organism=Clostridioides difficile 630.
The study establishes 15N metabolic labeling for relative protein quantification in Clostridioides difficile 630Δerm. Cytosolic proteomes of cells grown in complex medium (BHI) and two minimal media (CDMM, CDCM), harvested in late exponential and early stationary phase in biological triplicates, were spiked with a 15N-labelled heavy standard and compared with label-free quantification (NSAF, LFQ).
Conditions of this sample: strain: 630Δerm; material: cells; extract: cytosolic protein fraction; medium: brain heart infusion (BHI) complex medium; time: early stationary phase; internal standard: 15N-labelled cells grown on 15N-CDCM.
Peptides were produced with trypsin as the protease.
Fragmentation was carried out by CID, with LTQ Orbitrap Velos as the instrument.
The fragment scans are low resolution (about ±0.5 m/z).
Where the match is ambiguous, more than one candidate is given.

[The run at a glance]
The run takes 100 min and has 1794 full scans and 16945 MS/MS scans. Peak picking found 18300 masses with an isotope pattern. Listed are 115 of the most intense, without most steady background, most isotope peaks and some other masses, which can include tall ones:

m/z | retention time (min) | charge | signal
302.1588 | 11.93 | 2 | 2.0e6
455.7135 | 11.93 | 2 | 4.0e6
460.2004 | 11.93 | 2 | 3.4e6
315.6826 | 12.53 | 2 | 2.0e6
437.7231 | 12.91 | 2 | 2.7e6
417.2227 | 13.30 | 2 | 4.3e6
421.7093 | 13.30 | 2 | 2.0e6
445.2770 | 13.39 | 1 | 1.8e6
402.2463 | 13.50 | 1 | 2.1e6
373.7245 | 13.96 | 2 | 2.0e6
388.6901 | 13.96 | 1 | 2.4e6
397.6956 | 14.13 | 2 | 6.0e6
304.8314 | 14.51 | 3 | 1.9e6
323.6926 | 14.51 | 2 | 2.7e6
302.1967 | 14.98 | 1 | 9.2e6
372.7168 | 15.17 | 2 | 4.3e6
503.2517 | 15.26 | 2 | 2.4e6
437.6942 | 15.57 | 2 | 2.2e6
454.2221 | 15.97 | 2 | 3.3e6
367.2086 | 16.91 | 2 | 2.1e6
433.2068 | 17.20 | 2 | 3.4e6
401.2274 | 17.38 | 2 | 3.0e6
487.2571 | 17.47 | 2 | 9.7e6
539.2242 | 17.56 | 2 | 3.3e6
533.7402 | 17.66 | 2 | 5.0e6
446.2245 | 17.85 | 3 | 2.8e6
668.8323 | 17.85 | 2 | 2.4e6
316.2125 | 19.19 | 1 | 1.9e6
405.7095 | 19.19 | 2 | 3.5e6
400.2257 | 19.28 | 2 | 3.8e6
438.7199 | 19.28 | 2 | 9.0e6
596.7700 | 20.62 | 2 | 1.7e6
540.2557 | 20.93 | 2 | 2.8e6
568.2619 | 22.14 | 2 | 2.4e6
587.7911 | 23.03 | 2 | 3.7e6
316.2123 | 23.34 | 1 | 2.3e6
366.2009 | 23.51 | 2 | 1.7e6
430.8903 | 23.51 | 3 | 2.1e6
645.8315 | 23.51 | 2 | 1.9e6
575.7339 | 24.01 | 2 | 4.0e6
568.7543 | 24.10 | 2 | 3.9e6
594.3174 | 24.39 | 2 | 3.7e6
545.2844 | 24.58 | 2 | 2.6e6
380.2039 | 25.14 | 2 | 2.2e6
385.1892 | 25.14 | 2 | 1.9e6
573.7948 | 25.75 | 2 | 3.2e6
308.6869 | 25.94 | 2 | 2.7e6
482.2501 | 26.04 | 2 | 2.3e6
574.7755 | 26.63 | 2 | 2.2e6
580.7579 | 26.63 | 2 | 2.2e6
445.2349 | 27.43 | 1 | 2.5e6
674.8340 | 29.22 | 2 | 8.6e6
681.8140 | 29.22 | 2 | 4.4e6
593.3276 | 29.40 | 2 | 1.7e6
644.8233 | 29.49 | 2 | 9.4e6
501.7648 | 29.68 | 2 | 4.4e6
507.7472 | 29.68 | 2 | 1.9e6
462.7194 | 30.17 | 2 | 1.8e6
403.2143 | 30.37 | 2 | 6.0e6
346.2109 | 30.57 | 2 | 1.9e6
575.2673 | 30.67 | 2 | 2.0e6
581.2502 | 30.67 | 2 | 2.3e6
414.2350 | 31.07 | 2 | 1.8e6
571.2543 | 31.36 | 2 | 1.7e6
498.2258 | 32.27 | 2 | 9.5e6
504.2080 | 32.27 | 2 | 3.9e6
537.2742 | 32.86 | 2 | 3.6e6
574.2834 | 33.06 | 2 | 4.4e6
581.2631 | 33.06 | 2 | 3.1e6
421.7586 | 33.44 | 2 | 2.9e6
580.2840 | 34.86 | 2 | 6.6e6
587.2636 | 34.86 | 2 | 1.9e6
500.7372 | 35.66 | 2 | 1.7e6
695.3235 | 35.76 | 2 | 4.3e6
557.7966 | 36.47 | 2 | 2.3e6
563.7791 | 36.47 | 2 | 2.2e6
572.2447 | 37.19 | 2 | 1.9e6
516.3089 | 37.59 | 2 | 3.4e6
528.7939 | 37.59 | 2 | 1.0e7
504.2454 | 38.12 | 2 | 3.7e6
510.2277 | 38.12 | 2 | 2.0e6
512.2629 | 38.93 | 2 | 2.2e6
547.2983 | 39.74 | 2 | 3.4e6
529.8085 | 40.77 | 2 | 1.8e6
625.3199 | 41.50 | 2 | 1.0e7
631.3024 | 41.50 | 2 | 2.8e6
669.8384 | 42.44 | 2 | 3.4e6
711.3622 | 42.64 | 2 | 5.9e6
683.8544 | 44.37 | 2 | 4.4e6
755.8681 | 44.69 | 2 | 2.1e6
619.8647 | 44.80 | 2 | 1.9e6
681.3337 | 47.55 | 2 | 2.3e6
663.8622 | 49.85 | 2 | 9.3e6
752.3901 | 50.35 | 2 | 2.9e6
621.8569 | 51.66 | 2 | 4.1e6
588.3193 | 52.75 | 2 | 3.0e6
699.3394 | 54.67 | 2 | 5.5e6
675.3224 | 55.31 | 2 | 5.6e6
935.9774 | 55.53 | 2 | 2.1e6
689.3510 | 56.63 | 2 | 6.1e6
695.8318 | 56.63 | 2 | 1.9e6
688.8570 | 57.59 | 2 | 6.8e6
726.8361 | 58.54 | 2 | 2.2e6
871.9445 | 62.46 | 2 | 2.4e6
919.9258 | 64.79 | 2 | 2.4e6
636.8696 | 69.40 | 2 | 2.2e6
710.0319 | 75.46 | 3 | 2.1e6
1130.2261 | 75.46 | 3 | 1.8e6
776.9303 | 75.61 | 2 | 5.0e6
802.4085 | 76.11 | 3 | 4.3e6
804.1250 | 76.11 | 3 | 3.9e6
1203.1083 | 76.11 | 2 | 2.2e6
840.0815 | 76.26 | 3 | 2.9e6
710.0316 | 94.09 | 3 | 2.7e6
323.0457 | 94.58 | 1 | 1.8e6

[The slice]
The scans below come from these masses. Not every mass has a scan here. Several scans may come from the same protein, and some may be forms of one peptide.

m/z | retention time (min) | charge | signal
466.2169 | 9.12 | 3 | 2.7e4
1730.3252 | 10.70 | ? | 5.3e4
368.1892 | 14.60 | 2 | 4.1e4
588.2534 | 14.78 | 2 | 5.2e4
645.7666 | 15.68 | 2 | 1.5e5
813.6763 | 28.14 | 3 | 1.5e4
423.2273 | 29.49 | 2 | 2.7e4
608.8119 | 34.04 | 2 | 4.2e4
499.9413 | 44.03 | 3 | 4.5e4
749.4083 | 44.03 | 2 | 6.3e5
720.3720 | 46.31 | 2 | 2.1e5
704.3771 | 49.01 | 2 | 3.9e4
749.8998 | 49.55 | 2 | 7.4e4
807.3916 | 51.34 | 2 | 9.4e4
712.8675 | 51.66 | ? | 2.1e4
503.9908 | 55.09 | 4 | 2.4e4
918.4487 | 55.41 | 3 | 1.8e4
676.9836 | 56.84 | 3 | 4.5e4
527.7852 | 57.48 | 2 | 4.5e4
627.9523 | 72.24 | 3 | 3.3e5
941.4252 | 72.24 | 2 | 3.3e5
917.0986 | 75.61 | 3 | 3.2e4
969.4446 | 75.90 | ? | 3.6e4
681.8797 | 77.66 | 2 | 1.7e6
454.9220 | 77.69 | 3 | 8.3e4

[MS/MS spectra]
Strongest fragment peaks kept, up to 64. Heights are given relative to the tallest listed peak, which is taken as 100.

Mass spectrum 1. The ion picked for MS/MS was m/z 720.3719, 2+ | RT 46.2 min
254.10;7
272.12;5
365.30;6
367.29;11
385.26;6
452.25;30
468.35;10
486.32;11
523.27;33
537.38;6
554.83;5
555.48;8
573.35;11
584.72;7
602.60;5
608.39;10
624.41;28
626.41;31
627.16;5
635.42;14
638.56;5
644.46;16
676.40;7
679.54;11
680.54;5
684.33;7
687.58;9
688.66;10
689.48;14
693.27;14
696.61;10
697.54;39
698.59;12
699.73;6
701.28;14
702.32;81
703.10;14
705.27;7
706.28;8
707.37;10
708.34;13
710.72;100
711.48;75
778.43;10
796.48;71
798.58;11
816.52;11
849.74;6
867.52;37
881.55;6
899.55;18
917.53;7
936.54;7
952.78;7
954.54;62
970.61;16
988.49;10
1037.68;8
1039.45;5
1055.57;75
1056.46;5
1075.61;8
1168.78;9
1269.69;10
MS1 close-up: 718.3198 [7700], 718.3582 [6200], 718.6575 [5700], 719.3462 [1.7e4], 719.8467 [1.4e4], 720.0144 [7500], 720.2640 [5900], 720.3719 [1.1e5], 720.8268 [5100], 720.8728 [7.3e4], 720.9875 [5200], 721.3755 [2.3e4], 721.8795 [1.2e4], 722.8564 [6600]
Identified fragments: {"y2 +W(diox)K": 365.30, "y3 +S": 452.25, "y4 +A": 523.27, "y5 +T": 624.41, "y7 +AT": 796.48, "y8 +A": 867.52, "y9 +S": 954.54, "y10 +T": 1055.57, "y11 +I": 1168.78, "y12 +T": 1269.69, "y12++": 635.42, "b3 +GIT": 272.12, "b4 +I": 385.26, "b5 +T": 486.32, "b6 +S": 573.35, "b7 +A": 644.46, "b9 +AT": 816.52, "b10 +T": 917.53, "b11 +A": 988.49, "b12 +S": 1075.61, "y6-H2O": 707.37, "y6-NH3": 708.34, "y7-H2O": 778.43, "y9-H2O": 936.54, "y10-H2O": 1037.68, "b3-H2O": 254.10, "b4-H2O": 367.29, "b5-H2O": 468.35, "b6-H2O": 555.48, "b8-H2O": 697.54, "b9-H2O": 798.58, "b10-H2O": 899.55, "b11-H2O": 970.61, "b7-H2O or y12-H2O++": 626.41, "b8-H2O isotope": 698.59, "y10 isotope": 1056.46}
Candidate sequences:
- GITITSAATTASW(diox)K (0.90)
From: Elongation factor G (fusA, Q18CF4)

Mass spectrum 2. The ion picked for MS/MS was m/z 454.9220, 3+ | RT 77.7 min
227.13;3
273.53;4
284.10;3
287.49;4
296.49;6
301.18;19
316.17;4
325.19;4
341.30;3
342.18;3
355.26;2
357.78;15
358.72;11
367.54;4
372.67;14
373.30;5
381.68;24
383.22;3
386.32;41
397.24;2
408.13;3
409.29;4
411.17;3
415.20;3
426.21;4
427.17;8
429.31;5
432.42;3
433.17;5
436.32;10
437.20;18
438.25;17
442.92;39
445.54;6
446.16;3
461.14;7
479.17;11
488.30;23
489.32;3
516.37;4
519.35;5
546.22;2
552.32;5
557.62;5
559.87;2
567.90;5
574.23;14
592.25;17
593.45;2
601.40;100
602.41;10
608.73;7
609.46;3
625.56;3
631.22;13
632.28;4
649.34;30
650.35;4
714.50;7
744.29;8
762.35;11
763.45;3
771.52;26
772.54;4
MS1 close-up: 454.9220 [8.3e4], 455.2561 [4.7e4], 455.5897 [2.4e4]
Identified fragments: {"y3 +LLK": 373.30, "y4 +D": 488.30, "y5 +I": 601.40, "y5++": 301.18, "y6 +I": 714.50, "y6++": 357.78, "y7 +G": 771.52, "y7++": 386.32, "y8++ +I": 442.92, "y9++ +F": 516.37, "y10++ +S": 559.87, "b4": 479.17, "b5 +I": 592.25, "b6 +G": 649.34, "b7 +I": 762.35, "b7++": 381.68, "y3-H2O": 355.26, "b4-H2O": 461.14, "b5-H2O": 574.23, "b7-H2O++": 372.67, "y4 isotope": 489.32, "y5 isotope": 602.41, "b6 isotope": 650.35, "b7 isotope": 763.45, "y7 isotope": 772.54}
Candidate sequences:
- EDSFIGIIDLLK (0.99)
From: Elongation factor G (fusA, Q18CF4)

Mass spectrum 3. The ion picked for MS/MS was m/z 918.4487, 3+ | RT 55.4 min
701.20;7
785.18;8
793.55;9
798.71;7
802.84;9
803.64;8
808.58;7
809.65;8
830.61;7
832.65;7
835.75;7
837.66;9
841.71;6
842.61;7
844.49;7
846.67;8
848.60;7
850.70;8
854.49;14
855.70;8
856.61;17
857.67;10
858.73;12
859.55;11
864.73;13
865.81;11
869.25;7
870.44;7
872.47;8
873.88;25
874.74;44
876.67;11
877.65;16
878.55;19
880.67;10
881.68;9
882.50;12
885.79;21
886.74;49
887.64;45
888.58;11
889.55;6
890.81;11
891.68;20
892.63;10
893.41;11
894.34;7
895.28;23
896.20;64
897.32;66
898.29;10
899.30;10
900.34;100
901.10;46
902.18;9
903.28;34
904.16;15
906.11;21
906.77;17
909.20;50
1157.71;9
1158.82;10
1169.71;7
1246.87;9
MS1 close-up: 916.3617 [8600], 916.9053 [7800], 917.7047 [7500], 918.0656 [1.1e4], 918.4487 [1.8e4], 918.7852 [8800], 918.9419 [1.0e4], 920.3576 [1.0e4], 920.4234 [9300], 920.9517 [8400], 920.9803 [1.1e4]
Identified fragments: none made
Candidate sequences: no reliable match

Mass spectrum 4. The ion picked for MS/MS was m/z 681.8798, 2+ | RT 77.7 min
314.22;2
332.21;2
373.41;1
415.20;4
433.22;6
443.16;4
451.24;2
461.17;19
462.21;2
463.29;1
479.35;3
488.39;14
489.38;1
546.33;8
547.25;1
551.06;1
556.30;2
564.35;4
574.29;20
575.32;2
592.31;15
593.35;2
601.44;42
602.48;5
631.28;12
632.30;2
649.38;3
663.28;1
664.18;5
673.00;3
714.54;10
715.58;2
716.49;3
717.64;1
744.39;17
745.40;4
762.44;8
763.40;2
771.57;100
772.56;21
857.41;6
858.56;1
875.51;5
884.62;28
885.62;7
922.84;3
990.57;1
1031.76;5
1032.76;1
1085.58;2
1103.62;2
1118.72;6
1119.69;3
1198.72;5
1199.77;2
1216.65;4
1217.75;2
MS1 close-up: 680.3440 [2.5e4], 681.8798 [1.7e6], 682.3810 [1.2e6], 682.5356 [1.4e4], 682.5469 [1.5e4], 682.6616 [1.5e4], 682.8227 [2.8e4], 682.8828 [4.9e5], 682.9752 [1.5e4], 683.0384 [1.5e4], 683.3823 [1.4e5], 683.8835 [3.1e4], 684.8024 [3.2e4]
Same neutral mass as scan 2, at another charge and at about the same time. The peaks in common include scan 2's b4, b5, b6, b7, y4, y5, y6 and y7.
Identified fragments: {"y4": 488.39, "y5 +I": 601.44, "y6 +I": 714.54, "y7 +G": 771.57, "y8 +I": 884.62, "y9 +F": 1031.76, "y10 +S": 1118.72, "b4": 479.35, "b5 +I": 592.31, "b6 +G": 649.38, "b7 +I": 762.44, "b8 +I": 875.51, "b9 +D": 990.57, "b10 +L": 1103.62, "b11 +L": 1216.65, "b4-H2O": 461.17, "b5-H2O": 574.29, "b6-H2O": 631.28, "b7-H2O": 744.39, "b8-H2O": 857.41, "b10-H2O": 1085.58, "b11-H2O": 1198.72, "a5": 564.35, "p-H2O++": 673.00, "b4-H2O isotope": 462.21, "y4 isotope": 489.38, "b5-H2O isotope": 575.32, "b5 isotope": 593.35, "y5 isotope": 602.48, "b6-H2O isotope": 632.30, "y6 isotope": 715.58, "b7 isotope": 763.40, "y7 isotope": 772.56, "b8-H2O isotope": 858.56, "y8 isotope": 885.62, "y9 isotope": 1032.76, "y10 isotope": 1119.69, "b11-H2O isotope": 1199.77, "b11 isotope": 1217.75}
Candidate sequences:
- EDSFIGIIDLLK (0.99)
From: Elongation factor G (fusA, Q18CF4)

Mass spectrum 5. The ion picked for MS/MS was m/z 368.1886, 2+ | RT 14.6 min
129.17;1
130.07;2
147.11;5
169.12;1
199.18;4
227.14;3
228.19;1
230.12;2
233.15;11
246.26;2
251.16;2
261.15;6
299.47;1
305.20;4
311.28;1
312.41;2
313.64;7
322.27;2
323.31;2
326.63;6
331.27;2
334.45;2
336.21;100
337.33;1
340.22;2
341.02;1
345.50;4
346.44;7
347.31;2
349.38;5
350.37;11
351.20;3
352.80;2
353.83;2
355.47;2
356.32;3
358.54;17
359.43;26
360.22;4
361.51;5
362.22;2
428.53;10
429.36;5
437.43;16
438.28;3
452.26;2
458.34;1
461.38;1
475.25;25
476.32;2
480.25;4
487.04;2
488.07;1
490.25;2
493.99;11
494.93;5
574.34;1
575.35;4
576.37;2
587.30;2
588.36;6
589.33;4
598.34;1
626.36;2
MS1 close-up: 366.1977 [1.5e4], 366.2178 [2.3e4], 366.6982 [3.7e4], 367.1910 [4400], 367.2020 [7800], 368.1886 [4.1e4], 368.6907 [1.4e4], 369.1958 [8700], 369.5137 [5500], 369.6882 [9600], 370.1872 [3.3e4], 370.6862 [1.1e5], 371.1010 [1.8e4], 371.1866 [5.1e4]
Identified fragments: none made
Candidate sequences: not identified

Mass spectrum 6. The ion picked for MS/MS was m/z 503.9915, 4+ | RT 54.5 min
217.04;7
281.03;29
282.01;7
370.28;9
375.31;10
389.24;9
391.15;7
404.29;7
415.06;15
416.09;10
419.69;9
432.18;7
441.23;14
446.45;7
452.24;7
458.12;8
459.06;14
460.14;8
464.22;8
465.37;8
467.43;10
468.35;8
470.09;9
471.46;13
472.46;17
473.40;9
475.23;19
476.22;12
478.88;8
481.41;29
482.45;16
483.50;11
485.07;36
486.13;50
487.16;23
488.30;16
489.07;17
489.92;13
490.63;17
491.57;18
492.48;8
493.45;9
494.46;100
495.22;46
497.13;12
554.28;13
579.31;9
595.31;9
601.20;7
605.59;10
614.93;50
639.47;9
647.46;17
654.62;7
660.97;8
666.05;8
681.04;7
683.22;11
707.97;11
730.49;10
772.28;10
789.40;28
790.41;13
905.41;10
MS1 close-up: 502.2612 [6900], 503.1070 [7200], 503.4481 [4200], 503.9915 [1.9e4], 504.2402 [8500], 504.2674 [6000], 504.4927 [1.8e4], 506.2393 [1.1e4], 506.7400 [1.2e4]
Identified fragments: {"y3 +M(ox)M(ox)K": 441.23, "y4 +L": 554.28, "y5 +E": 683.22, "y7++ +DE": 464.22, "y9++ +ET": 579.31, "y10++ +A": 614.93, "y12++ +SV": 707.97, "y13++ +E": 772.28, "b9++": 493.45, "b11++ +TD": 601.20, "b12++ +E": 666.05, "b13++ +E": 730.49, "b4-H2O": 452.24}
Candidate sequences:
- EKLVESVAETDEELM(ox)M(ox)K (0.99)
From: Elongation factor G (fusA, Q18CF4)

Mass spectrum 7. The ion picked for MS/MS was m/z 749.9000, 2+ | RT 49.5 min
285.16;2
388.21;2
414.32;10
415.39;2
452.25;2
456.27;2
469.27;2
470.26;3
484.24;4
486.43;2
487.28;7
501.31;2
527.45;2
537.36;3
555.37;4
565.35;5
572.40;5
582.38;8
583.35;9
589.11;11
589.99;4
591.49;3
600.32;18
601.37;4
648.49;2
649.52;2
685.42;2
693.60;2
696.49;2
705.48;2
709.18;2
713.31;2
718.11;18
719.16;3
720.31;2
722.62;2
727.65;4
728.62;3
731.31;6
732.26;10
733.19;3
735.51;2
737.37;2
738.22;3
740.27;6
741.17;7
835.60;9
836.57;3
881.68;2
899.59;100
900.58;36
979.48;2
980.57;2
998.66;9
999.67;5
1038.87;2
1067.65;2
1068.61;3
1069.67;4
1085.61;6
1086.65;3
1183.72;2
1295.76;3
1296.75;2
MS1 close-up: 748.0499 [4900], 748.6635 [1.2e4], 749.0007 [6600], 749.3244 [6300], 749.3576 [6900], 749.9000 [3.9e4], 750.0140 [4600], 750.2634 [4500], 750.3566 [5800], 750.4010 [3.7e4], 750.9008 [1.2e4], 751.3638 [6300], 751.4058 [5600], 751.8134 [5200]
Identified fragments: {"y4": 414.32, "y5 +L": 527.45, "y8 +PM(ox)Q": 899.59, "y9 +V": 998.66, "y10 +A": 1069.67, "y13++ +N(deam)SN": 693.60, "b5": 501.31, "b6 +V": 600.32, "b10": 1085.61, "b12 +PI": 1295.76, "y9-H2O": 980.57, "b5-NH3": 484.24, "b6-H2O": 582.38, "b6-NH3": 583.35, "b10-NH3": 1068.61, "a6": 572.40, "y4 isotope": 415.39, "b6 isotope": 601.37, "y8 isotope": 900.58, "y9 isotope": 999.67, "b10 isotope": 1086.65, "b12 isotope": 1296.75}
Candidate sequences:
- LN(deam)SNAVPM(ox)QLPIGK (0.90)
- LNSN(deam)AVPM(ox)QLPIGK (0.05)
Localization is not certain.
From: Elongation factor G (fusA, Q18CF4)

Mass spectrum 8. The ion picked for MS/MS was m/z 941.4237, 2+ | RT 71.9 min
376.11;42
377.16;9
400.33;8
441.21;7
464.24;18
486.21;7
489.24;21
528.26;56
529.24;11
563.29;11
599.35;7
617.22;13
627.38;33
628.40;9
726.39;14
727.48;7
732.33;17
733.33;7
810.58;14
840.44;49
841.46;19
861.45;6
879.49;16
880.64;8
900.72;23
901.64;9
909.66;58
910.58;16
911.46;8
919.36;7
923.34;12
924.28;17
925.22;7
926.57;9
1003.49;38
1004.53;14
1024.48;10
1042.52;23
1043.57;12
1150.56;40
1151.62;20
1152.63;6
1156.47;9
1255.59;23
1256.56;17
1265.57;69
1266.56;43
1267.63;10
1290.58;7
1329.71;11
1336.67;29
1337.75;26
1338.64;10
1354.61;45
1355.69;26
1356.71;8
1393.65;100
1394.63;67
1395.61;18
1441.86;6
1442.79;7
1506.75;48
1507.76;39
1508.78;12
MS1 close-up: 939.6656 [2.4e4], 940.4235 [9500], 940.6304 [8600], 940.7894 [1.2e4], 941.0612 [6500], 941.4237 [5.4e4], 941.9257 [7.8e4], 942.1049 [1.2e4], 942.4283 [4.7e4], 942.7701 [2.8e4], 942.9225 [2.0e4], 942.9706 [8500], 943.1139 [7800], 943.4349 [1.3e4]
Identified fragments: {"y3 +M(diox)MK": 441.21, "y4 +S": 528.26, "y5 +V": 627.38, "y6 +V": 726.39, "y7 +N": 840.44, "y8 +Y": 1003.49, "y9 +F": 1150.56, "y10 +D": 1265.57, "y11 +A": 1336.67, "y12 +G": 1393.65, "y13 +L": 1506.75, "y14++ +I": 810.58, "b3 +M(ox)DI": 376.11, "b4 +L": 489.24, "b6 +GA": 617.22, "b7 +D": 732.33, "b8 +F": 879.49, "b9 +Y": 1042.52, "b10 +N": 1156.47, "b11 +V": 1255.59, "b12 +V": 1354.61, "b13 +S": 1441.86, "b6-H2O": 599.35, "b8-H2O": 861.45, "b9-H2O": 1024.48, "b3 isotope": 377.16, "y4 isotope": 529.24, "y5 isotope": 628.40, "y6 isotope": 727.48, "b7 isotope": 733.33, "y7 isotope": 841.46, "b8 isotope": 880.64, "y8 isotope": 1004.53, "b9 isotope": 1043.57, "y9 isotope": 1151.62, "b11 isotope": 1256.56, "y10 isotope": 1266.56, "y11 isotope": 1337.75, "b12 isotope": 1355.69, "y12 isotope": 1394.63, "b13 isotope": 1442.79, "y13 isotope": 1507.76}
Candidate sequences:
- M(ox)DILGADFYNVVSM(diox)MK (0.50)
- M(ox)DILGADFYNVVSMM(diox)K (0.40)
Localization is not certain.
From: Elongation factor G (fusA, Q18CF4)

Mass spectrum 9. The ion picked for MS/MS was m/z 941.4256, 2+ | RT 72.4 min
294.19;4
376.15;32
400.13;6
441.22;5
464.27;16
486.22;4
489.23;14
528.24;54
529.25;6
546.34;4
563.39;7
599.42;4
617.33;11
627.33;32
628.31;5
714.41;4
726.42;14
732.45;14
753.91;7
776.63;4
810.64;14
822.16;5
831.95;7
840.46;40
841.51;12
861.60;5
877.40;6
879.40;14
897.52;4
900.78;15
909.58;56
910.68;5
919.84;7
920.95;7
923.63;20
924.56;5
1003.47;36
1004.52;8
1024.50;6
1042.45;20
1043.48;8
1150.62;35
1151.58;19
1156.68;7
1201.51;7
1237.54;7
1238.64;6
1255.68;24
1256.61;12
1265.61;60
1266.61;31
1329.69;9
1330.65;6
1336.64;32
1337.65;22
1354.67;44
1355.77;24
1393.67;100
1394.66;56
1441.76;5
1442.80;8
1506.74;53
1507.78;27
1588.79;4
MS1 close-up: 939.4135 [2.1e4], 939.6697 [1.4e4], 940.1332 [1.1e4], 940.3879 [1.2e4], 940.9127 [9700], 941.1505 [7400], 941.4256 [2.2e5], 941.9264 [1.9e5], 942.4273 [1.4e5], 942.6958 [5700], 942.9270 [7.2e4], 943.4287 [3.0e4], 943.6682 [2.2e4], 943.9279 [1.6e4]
Identified fragments: {"y3 +M(diox)MK": 441.22, "y4 +S": 528.24, "y5 +V": 627.33, "y6 +V": 726.42, "y7 +N": 840.46, "y8 +Y": 1003.47, "y9 +F": 1150.62, "y10 +D": 1265.61, "y11 +A": 1336.64, "y12 +G": 1393.67, "y13 +L": 1506.74, "y13++": 753.91, "y14++ +I": 810.64, "b3 +M(ox)DI": 376.15, "b4 +L": 489.23, "b5 +G": 546.34, "b6 +A": 617.33, "b7 +D": 732.45, "b8 +F": 879.40, "b9 +Y": 1042.45, "b10 +N": 1156.68, "b11 +V": 1255.68, "b12 +V": 1354.67, "b13 +S": 1441.76, "b6-H2O": 599.42, "b7-H2O": 714.41, "b9-H2O": 1024.50, "b11-H2O": 1237.54, "y5 isotope": 628.31, "y7 isotope": 841.51, "y8 isotope": 1004.52, "b9 isotope": 1043.48, "y9 isotope": 1151.58, "b11 isotope": 1256.61, "y10 isotope": 1266.61, "b12 isotope": 1355.77, "y12 isotope": 1394.66, "y13 isotope": 1507.78}
Candidate sequences:
- M(ox)DILGADFYNVVSM(diox)MK (0.45)
- M(ox)DILGADFYNVVSMM(diox)K (0.45)
Localization is not certain.
From: Elongation factor G (fusA, Q18CF4)

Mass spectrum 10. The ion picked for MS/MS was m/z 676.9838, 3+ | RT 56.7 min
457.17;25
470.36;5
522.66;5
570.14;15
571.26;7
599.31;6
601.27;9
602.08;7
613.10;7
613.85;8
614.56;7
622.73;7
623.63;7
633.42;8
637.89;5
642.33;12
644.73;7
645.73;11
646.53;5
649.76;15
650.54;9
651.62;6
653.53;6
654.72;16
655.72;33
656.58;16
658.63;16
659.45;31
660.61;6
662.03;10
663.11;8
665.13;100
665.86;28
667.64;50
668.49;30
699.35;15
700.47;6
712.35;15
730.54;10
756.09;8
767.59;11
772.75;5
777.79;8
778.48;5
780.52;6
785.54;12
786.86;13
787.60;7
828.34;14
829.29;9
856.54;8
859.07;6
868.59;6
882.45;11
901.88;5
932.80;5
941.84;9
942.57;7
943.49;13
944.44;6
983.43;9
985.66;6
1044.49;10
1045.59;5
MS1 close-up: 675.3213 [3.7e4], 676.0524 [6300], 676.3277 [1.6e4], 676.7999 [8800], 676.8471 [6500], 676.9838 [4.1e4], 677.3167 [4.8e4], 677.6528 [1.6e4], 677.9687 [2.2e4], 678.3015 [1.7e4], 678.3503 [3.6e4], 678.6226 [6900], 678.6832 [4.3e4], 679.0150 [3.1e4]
Compared with scan 6, the neutral mass is about 15.99 Da heavier. Shared peaks include that scan's b11++, b12++ and b13++. Shifted by that mass, divided by the ion's charge: that scan's y3 to 457.17, y4 to 570.14, y5 to 699.35, y13++ to 780.52.
Identified fragments: {"y3 +M(diox)M(ox)K": 457.17, "y4 +L": 570.14, "y5 +E": 699.35, "y6 +E": 828.34, "y7 +D": 943.49, "y8 +T": 1044.49, "y13++": 780.52, "b4": 470.36, "b5 +E": 599.31, "b7 +SV": 785.54, "b8 +A": 856.54, "b9 +E": 985.66, "b11++ +TD": 601.27, "b12++ +E": 665.86, "b13++ +E": 730.54, "b14++ +L": 786.86, "b15++ +M(diox)": 868.59, "y4 isotope": 571.26, "y5 isotope": 700.47, "y6 isotope": 829.29, "y7 isotope": 944.44, "y8 isotope": 1045.59}
Candidate sequences:
- EKLVESVAETDEELM(diox)M(ox)K (0.90)
From: Elongation factor G (fusA, Q18CF4)

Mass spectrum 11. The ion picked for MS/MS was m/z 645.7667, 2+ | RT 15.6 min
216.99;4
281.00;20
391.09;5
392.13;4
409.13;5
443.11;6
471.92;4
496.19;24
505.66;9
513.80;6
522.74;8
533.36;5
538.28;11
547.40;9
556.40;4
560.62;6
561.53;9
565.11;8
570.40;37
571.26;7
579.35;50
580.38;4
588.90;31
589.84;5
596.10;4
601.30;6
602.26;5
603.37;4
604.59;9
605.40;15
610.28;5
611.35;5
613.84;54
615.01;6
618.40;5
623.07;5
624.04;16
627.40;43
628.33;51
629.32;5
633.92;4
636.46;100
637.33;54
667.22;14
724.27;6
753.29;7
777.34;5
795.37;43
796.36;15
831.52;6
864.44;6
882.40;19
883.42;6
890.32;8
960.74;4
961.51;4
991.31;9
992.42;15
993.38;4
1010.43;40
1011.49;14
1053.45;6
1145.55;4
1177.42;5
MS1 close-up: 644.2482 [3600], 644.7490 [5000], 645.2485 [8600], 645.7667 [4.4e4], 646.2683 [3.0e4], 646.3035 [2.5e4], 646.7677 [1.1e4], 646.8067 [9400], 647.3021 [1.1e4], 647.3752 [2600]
Identified fragments: {"y2 +M(ox)D": 281.00, "y3 +Q": 409.13, "y4 +S": 496.19, "y6 +GA": 624.04, "y7 +E": 753.29, "y8 +H": 890.32, "y9 +T": 991.31, "y11 +GE": 1177.42, "b5": 538.28, "b6 +E": 667.22, "b7 +G": 724.27, "b8 +A": 795.37, "b9 +S": 882.40, "b10 +Q": 1010.43, "b10++": 505.66, "b11++ +M(ox)": 579.35, "y3-H2O": 391.09, "b8-H2O": 777.34, "b9-H2O": 864.44, "b10-H2O": 992.42, "p-H2O++": 636.46, "b8 isotope": 796.36, "b9 isotope": 883.42, "b10 isotope": 1011.49}
Candidate sequences:
- IGETHEGASQM(ox)D (0.99)
From: Elongation factor G (fusA, Q18CF4)

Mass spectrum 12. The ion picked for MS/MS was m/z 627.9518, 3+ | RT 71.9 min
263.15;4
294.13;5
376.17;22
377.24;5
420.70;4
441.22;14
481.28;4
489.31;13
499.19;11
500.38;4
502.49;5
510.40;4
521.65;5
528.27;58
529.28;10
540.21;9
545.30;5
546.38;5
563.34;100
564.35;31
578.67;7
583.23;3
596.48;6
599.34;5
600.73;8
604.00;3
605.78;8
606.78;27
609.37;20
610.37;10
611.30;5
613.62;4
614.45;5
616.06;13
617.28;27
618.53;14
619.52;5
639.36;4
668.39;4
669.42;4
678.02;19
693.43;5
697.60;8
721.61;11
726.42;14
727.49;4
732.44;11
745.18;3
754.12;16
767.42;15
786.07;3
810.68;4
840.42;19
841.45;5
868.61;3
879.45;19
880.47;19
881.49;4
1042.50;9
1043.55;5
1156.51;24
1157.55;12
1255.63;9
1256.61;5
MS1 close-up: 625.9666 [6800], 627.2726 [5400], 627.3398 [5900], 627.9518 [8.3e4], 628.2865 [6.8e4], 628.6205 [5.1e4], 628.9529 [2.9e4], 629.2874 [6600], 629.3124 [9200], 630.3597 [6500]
Identified fragments: {"y3 +MM(diox)K": 441.22, "y4 +S": 528.27, "y6 +VV": 726.42, "y7 +N": 840.42, "y7++": 420.70, "y8++ +Y": 502.49, "y12++": 697.60, "y13++ +L": 754.12, "y14++ +I": 810.68, "b2 +M(ox)D": 263.15, "b3 +I": 376.17, "b4 +L": 489.31, "b6 +GA": 617.28, "b7 +D": 732.44, "b8 +F": 879.45, "b9 +Y": 1042.50, "b10 +N": 1156.51, "b11 +V": 1255.63, "b12++ +V": 678.02, "b13++ +S": 721.61, "y5-H2O": 609.37, "b6-H2O": 599.34, "b3 isotope": 377.24, "y4 isotope": 529.28, "y5-H2O isotope": 610.37, "y6 isotope": 727.49, "y7 isotope": 841.45, "b9 isotope": 1043.55, "b10 isotope": 1157.55, "b11 isotope": 1256.61}
Candidate sequences:
- M(ox)DILGADFYNVVSMM(diox)K (0.55)
- M(ox)DILGADFYNVVSM(diox)MK (0.35)
Localization is not certain.
From: Elongation factor G (fusA, Q18CF4)

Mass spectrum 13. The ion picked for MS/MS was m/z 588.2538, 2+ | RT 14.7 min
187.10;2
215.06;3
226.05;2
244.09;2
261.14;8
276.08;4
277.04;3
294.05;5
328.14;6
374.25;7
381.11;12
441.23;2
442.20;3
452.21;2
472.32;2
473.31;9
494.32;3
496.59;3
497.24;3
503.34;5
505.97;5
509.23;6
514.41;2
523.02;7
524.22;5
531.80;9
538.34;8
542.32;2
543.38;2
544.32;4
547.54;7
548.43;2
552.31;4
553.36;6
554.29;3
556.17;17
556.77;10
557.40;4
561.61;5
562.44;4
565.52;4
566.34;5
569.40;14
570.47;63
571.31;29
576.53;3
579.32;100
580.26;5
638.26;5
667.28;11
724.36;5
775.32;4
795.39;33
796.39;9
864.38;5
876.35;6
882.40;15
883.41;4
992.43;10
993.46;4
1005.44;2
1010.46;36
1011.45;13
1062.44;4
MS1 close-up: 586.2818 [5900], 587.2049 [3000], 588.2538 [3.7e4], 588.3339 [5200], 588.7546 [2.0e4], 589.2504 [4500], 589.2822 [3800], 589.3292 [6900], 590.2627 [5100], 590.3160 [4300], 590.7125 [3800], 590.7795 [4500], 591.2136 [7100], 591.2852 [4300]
Relative to scan 11, the neutral mass is about 115.03 Da lighter. The peaks in common include scan 11's b5, b6, b7, b8, b9 and b10. Moved by the same mass: that scan's y3 to 294.05 (y2 here), y4 to 381.11 (y3 here), y6 to 509.23 (y5 here), y7 to 638.26 (y6 here), y8 to 775.32 (y7 here).
Identified fragments: {"y2 +QM(ox)": 294.05, "y3 +S": 381.11, "y4 +A": 452.21, "y5 +G": 509.23, "y6 +E": 638.26, "y7 +H": 775.32, "y8 +T": 876.35, "y9 +E": 1005.44, "y10 +G": 1062.44, "y10++": 531.80, "b5": 538.34, "b6 +E": 667.28, "b7 +G": 724.36, "b8 +A": 795.39, "b9 +S": 882.40, "b10 +Q": 1010.46, "y2-H2O": 276.08, "b9-H2O": 864.38, "b10-H2O": 992.43, "p-H2O++": 579.32, "b8 isotope": 796.39, "b9 isotope": 883.41, "b10 isotope": 1011.45}
Candidate sequences:
- IGETHEGASQM(ox) (0.99)
From: Elongation factor G (fusA, Q18CF4)

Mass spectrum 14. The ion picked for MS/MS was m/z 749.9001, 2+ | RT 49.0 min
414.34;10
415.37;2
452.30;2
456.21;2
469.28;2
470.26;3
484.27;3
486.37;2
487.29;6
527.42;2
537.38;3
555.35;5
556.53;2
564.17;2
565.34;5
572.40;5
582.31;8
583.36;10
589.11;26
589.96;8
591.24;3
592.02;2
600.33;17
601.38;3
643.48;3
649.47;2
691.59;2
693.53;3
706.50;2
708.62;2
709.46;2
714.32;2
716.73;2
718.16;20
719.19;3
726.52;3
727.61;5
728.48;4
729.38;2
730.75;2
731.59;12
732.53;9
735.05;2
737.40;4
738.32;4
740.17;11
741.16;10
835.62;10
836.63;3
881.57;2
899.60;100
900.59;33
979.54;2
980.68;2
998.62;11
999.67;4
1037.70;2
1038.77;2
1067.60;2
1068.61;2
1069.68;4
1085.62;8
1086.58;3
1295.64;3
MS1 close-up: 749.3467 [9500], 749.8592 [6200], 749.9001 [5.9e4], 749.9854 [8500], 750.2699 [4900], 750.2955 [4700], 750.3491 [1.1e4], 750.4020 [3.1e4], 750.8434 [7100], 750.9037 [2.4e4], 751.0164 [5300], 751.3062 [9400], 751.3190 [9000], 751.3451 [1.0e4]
The same precursor as scan 7 and at about the same time. The peaks in common include scan 7's b10, b12, y4, y5, y8, y9, y10 and y13++.
Identified fragments: {"y4": 414.34, "y5 +L": 527.42, "y8 +PM(ox)Q": 899.60, "y9 +V": 998.62, "y10 +A": 1069.68, "y13++ +N(deam)SN": 693.53, "b6": 600.33, "b10": 1085.62, "b12 +PI": 1295.64, "y8-H2O": 881.57, "b5-NH3": 484.27, "b6-H2O": 582.31, "b6-NH3": 583.36, "b10-H2O": 1067.60, "b10-NH3": 1068.61, "a6": 572.40, "y4 isotope": 415.37, "b6 isotope": 601.38, "y8 isotope": 900.59, "y9 isotope": 999.67, "b10 isotope": 1086.58}
Candidate sequences:
- LN(deam)SNAVPM(ox)QLPIGK (0.70)
- LNSN(deam)AVPM(ox)QLPIGK (0.25)
Localization is not certain.
From: Elongation factor G (fusA, Q18CF4)

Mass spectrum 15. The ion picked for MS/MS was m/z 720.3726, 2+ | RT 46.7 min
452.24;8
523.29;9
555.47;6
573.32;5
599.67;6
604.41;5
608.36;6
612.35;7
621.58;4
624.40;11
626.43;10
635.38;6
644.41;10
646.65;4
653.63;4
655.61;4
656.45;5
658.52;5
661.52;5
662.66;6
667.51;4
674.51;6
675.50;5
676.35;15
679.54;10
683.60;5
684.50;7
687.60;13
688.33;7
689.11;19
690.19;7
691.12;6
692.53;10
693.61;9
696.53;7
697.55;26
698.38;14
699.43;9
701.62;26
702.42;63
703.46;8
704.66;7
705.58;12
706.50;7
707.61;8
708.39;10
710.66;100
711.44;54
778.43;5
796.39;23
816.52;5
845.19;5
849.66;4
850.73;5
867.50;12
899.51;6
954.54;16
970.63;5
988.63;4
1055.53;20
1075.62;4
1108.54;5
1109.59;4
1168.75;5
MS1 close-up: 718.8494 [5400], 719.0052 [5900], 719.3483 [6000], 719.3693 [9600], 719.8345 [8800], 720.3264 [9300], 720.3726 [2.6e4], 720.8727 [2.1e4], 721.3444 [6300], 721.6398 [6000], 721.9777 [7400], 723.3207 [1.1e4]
The same precursor as scan 1 and at about the same time. Recurring here: that scan's y4, y5, y7, y8, y9, y10, y11 and y12++.
Identified fragments: {"y3 +SW(diox)K": 452.24, "y4 +A": 523.29, "y5 +T": 624.40, "y7 +AT": 796.39, "y8 +A": 867.50, "y9 +S": 954.54, "y10 +T": 1055.53, "y11 +I": 1168.75, "y12++ +T": 635.38, "b6": 573.32, "b7 +A": 644.41, "b9 +AT": 816.52, "b11 +TA": 988.63, "b12 +S": 1075.62, "y6-NH3": 708.39, "y7-H2O": 778.43, "b6-H2O": 555.47, "b7-H2O": 626.43, "b10-H2O": 899.51, "b11-H2O": 970.63}
Candidate sequences:
- GITITSAATTASW(diox)K (0.90)
From: Elongation factor G (fusA, Q18CF4)

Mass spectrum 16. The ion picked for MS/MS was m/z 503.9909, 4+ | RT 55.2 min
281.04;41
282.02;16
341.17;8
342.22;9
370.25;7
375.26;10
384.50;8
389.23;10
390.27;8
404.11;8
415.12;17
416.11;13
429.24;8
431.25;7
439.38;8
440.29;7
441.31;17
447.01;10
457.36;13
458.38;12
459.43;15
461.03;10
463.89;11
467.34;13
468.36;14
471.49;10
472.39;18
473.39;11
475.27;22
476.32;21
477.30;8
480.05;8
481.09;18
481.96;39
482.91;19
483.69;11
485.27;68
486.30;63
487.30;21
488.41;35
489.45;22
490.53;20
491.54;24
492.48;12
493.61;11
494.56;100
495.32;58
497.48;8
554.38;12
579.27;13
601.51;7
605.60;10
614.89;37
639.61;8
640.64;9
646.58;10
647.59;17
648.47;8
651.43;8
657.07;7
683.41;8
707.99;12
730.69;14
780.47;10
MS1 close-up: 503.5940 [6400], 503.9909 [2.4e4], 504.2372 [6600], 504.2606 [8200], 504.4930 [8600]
Same precursor as scan 6. Shared peaks include that scan's b11++, b13++, y3, y4, y5, y9++, y10++ and y12++.
Identified fragments: {"y3 +M(ox)M(ox)K": 441.31, "y4 +L": 554.38, "y5 +E": 683.41, "y9++": 579.27, "y10++ +A": 614.89, "y12++ +SV": 707.99, "b11++": 601.51, "b13++ +EE": 730.69}
Candidate sequences:
- EKLVESVAETDEELM(ox)M(ox)K (0.90)
From: Elongation factor G (fusA, Q18CF4)

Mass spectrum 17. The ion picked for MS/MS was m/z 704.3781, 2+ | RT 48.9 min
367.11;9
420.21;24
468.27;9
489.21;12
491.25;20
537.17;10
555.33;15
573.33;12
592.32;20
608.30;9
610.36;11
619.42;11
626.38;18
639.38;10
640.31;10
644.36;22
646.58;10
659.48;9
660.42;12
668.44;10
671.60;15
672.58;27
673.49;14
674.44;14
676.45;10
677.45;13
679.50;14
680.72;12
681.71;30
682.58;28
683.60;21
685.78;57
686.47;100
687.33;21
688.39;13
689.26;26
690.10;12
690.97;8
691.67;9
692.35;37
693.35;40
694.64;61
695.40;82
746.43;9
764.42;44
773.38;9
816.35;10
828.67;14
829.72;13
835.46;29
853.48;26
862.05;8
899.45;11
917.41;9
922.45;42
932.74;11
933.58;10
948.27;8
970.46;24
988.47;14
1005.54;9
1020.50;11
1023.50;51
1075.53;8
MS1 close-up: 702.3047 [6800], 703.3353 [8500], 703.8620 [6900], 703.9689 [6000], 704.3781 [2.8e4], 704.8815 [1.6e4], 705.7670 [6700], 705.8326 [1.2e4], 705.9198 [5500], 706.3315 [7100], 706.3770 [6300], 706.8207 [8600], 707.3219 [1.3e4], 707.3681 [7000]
Compared with scan 1, the neutral mass is about 31.99 Da lighter. Shared peaks include that scan's b6, b7, b9, b10, b11 and b12. Shifted by that mass: that scan's y3 to 420.21, y4 to 491.25, y5 to 592.32, y7 to 764.42, y8 to 835.46.
Identified fragments: {"y3 +SWK": 420.21, "y4 +A": 491.25, "y5 +T": 592.32, "y6 +T": 693.35, "y7 +A": 764.42, "y8 +A": 835.46, "y9 +S": 922.45, "y10 +T": 1023.50, "y12++ +TI": 619.42, "b6": 573.33, "b7 +A": 644.36, "b9 +AT": 816.35, "b10 +T": 917.41, "b11 +A": 988.47, "b12 +S": 1075.53, "y10-H2O": 1005.54, "b5-H2O": 468.27, "b6-H2O": 555.33, "b7-H2O": 626.38, "b10-H2O": 899.45, "p-H2O++": 695.40}
Candidate sequences:
- GITITSAATTASWK (0.99)
From: Elongation factor G (fusA, Q18CF4)

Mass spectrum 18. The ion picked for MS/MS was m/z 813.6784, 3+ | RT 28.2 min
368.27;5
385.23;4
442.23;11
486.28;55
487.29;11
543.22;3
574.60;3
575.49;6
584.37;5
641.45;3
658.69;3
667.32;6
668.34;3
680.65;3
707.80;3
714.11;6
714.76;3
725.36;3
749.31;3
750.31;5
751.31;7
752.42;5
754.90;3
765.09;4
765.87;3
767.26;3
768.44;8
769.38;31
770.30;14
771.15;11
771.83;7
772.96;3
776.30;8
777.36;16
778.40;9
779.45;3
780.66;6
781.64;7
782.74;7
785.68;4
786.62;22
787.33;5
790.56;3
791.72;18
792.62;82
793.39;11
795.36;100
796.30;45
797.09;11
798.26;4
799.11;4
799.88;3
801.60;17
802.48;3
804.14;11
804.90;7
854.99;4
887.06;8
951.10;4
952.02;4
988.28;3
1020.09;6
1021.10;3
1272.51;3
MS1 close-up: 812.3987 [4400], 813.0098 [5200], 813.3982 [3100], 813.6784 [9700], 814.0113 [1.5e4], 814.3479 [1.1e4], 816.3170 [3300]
Identified fragments: {"y14++": 887.06, "y16++ +HE": 1020.09, "b6": 667.32, "b8 +GA": 795.36, "b12": 1272.51, "b8-H2O": 777.36, "b6 isotope": 668.34, "b8-H2O isotope": 778.40, "b8 isotope": 796.30}
Candidate sequences:
- IGETHEGASQM(ox)DWM(diox)EQEKER (0.25)
- IGETHEGASQM(ox)DW(diox)MEQEKER (0.15)
Localization is not certain.
From: Elongation factor G (fusA, Q18CF4), if the peptide is right

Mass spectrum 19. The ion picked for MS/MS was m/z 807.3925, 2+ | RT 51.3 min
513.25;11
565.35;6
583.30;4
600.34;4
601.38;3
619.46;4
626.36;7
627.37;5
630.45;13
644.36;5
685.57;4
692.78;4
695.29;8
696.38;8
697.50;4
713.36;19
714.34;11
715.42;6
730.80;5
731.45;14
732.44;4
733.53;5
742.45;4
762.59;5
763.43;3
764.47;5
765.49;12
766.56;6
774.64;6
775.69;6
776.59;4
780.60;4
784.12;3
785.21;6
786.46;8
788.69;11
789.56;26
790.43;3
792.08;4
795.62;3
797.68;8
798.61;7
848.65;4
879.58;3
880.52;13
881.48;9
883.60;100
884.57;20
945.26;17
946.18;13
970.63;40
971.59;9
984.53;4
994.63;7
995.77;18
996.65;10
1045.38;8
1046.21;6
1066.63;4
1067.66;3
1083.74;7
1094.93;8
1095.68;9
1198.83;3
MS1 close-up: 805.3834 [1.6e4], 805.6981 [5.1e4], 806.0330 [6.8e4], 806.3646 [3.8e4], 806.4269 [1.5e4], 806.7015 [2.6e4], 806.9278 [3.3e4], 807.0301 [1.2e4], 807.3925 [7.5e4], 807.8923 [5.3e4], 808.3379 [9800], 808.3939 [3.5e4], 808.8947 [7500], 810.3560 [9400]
Identified fragments: {"y5": 630.45, "y7 +GV": 786.46, "y8 +P": 883.60, "y9 +S": 970.63, "y10 +L": 1083.74, "b6": 644.36, "b7 +S": 731.45, "b10 +PGV": 984.53, "y10-NH3": 1066.63, "b5-H2O": 513.25, "b6-H2O": 626.36, "b7-H2O": 713.36, "b7 isotope": 732.44, "y8 isotope": 884.57, "y9 isotope": 971.59, "y10-NH3 isotope": 1067.66}
Candidate sequences:
- ENGDDLSPGVNELVR (0.99)
From: DNA-directed RNA polymerase subunit beta (rpoB, Q18CF1)

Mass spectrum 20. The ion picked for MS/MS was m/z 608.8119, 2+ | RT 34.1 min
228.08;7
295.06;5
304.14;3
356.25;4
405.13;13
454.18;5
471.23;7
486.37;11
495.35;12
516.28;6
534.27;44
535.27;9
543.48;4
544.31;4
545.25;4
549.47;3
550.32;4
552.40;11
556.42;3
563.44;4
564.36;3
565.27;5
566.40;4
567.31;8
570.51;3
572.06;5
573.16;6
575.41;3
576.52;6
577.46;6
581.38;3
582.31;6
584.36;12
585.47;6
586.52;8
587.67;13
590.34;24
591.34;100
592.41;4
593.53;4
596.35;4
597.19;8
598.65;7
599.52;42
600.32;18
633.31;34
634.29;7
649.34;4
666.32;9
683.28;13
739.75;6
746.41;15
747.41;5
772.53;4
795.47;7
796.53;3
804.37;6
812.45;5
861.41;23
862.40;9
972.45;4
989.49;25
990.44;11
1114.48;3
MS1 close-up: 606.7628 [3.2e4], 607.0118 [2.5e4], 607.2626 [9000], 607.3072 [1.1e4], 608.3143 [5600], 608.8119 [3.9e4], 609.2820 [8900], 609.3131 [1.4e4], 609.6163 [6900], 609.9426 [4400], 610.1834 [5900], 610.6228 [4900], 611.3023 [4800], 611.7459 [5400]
Identified fragments: {"y2 +ER": 304.14, "y3 +T": 405.13, "y4 +E": 534.27, "y5 +V": 633.31, "y6 +L": 746.41, "y7 +D": 861.41, "y8 +Q": 989.49, "y8++": 495.35, "y9++ +N": 552.40, "b2 +LN": 228.08, "b3 +Q": 356.25, "b4 +D": 471.23, "b5 +L": 584.36, "b6 +V": 683.28, "b7 +E": 812.45, "y4-H2O": 516.28, "y8-NH3": 972.45, "y8-H2O++": 486.37, "b4-NH3": 454.18, "b5-NH3": 567.31, "b6-NH3": 666.32, "b7-NH3": 795.47, "p-H2O++": 599.52, "y4 isotope": 535.27, "b5 isotope": 585.47, "y5 isotope": 634.29, "y6 isotope": 747.41, "b7-NH3 isotope": 796.53, "y7 isotope": 862.40, "y8 isotope": 990.44}
Candidate sequences:
- LNQDLVETER (0.99)
From: Formate acetyltransferase (Pyruvate formate-lyase) (pflD, Q18AX8)

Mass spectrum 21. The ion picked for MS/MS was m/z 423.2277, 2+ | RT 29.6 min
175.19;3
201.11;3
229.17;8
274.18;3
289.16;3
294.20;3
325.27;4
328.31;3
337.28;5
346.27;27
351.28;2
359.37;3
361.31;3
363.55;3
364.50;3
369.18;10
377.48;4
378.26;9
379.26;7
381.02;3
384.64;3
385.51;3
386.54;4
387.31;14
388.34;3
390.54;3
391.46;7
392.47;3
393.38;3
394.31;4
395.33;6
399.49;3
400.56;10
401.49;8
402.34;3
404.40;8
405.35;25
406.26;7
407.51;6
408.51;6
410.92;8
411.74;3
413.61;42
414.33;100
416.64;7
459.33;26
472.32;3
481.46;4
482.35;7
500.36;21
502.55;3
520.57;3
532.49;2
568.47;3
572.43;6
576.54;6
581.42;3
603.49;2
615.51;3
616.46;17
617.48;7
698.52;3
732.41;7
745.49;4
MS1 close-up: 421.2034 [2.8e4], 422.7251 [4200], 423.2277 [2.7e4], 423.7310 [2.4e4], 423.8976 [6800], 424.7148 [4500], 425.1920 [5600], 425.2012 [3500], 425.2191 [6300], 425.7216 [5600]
Identified fragments: {"y1 +R": 175.19, "y2 +N": 289.16, "y3 +G": 346.27, "y4 +L": 459.33, "y5 +I": 572.43, "b3 +GDT": 274.18, "b4 +I": 387.31, "b5 +L": 500.36, "b4-H2O": 369.18, "b5-H2O": 482.35, "p-H2O++": 414.33, "b4 isotope": 388.34}
Candidate sequences:
- GDTILGNR (0.99)
From: non-specific serine/threonine protein kinase (stk, Q182R7)

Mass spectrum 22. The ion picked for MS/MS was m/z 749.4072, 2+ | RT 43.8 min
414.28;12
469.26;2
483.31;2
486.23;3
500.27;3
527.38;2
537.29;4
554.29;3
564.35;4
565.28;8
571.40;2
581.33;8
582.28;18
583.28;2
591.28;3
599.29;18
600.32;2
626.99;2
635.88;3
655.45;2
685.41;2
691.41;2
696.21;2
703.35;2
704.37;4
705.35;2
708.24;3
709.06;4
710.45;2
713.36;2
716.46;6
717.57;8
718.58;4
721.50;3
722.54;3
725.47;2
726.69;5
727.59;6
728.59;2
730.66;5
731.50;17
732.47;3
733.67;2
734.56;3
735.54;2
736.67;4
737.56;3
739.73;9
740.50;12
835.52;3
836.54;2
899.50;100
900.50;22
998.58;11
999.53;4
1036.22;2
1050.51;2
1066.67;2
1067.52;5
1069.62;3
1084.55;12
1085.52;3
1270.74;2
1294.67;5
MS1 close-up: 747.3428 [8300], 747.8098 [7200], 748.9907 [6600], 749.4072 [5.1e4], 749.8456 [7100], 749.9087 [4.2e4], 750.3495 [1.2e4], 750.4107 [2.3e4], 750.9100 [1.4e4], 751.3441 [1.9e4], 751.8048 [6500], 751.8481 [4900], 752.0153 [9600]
Against scan 7, the neutral mass is about 0.99 Da lighter. Recurring here: that scan's y4, y5, y8, y9 and y10.
Identified fragments: {"y4": 414.28, "y5 +L": 527.38, "y6 +Q": 655.45, "y8 +PM(ox)": 899.50, "y9 +V": 998.58, "y10 +A": 1069.62, "y12 +SN": 1270.74, "y12++": 635.88, "b5": 500.27, "b6 +V": 599.29, "b10": 1084.55, "b12 +PI": 1294.67, "b5-NH3": 483.31, "b6-H2O": 581.33, "b6-NH3": 582.28, "b10-NH3": 1067.52, "p-H2O++": 740.50, "b6-NH3 isotope": 583.28, "b6 isotope": 600.32, "y8 isotope": 900.50, "y9 isotope": 999.53, "b10 isotope": 1085.52}
Candidate sequences:
- LNSNAVPM(ox)QLPIGK (0.99)
From: Elongation factor G (fusA, Q18CF4)

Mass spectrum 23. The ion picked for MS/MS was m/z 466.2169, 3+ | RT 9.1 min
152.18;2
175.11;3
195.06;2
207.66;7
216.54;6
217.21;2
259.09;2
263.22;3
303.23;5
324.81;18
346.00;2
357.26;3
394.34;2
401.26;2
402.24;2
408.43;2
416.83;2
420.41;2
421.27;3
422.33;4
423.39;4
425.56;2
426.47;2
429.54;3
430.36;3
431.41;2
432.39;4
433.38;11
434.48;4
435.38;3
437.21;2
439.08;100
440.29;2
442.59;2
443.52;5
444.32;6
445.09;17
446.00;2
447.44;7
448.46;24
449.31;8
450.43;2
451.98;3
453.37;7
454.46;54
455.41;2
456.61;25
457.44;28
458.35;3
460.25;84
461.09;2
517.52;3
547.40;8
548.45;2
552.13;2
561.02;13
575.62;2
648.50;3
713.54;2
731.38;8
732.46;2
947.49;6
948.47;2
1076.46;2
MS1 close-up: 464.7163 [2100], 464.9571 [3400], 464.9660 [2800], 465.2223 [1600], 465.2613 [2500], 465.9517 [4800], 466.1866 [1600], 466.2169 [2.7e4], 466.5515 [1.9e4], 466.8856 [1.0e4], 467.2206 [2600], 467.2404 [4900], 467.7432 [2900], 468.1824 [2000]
Identified fragments: {"y1 +R": 175.11, "y2 +K": 303.23, "y3 +E": 432.39, "y4 +D": 547.40, "y5 +T": 648.50, "y5++": 324.81, "y7++ +QE": 453.37, "y8++ +K": 517.52, "y9++ +S": 561.02, "b2-H2O": 259.09, "b6-H2O": 731.38, "b8-H2O": 947.49, "b9-H2O": 1076.46, "p-H2O+++": 460.25, "y4 isotope": 548.45, "b6-H2O isotope": 732.46}
Candidate sequences:
- EM(ox)SKQETDEKR (0.99)
From: Formate acetyltransferase (Pyruvate formate-lyase) (pflD, Q18AX8)

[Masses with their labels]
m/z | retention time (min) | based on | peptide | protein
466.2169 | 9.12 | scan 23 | EM(ox)SKQETDEKR | pflD
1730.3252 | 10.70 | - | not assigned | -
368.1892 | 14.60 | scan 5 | not assigned | -
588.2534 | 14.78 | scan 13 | IGETHEGASQM(ox) | fusA
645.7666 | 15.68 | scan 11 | IGETHEGASQM(ox)D | fusA
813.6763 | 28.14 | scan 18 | IGETHEGASQM(ox)DWM(diox)EQEKER (only a guess) | fusA, if the peptide is right
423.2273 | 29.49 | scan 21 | GDTILGNR | stk
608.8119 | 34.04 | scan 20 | LNQDLVETER | pflD
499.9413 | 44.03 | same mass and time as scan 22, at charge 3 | LNSNAVPM(ox)QLPIGK | fusA
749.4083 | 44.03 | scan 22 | LNSNAVPM(ox)QLPIGK | fusA
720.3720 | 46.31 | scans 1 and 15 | GITITSAATTASW(diox)K | fusA
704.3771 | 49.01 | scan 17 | GITITSAATTASWK | fusA
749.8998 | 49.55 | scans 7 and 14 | LN(deam)SNAVPM(ox)QLPIGK (site uncertain) | fusA
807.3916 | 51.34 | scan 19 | ENGDDLSPGVNELVR | rpoB
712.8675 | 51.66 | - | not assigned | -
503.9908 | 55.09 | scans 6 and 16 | EKLVESVAETDEELM(ox)M(ox)K | fusA
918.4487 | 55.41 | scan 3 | not assigned | -
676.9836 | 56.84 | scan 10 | EKLVESVAETDEELM(diox)M(ox)K | fusA
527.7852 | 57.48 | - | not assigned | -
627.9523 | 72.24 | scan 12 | M(ox)DILGADFYNVVSMM(diox)K (site uncertain) | fusA
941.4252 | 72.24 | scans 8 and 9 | M(ox)DILGADFYNVVSM(diox)MK (site uncertain) | fusA
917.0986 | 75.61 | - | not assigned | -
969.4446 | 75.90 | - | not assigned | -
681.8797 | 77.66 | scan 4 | EDSFIGIIDLLK | fusA
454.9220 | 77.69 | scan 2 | EDSFIGIIDLLK | fusA

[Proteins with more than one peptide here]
- Scans 1, 2, 4, 6, 7, 8, 9, 10, 11, 12, 13, 14, 15, 16, 17 and 22: 7 peptides of Elongation factor G (fusA, Q18CF4). These scans cover residues 40-51, 60-73, 137-152, 155-180 and 212-228 of its 688 residues. Scan 18 may belong here too.
- Scans 20 and 23: 2 peptides of Formate acetyltransferase (Pyruvate formate-lyase) (pflD, Q18AX8). These scans cover residues 225-235 and 707-716 of its 790 residues.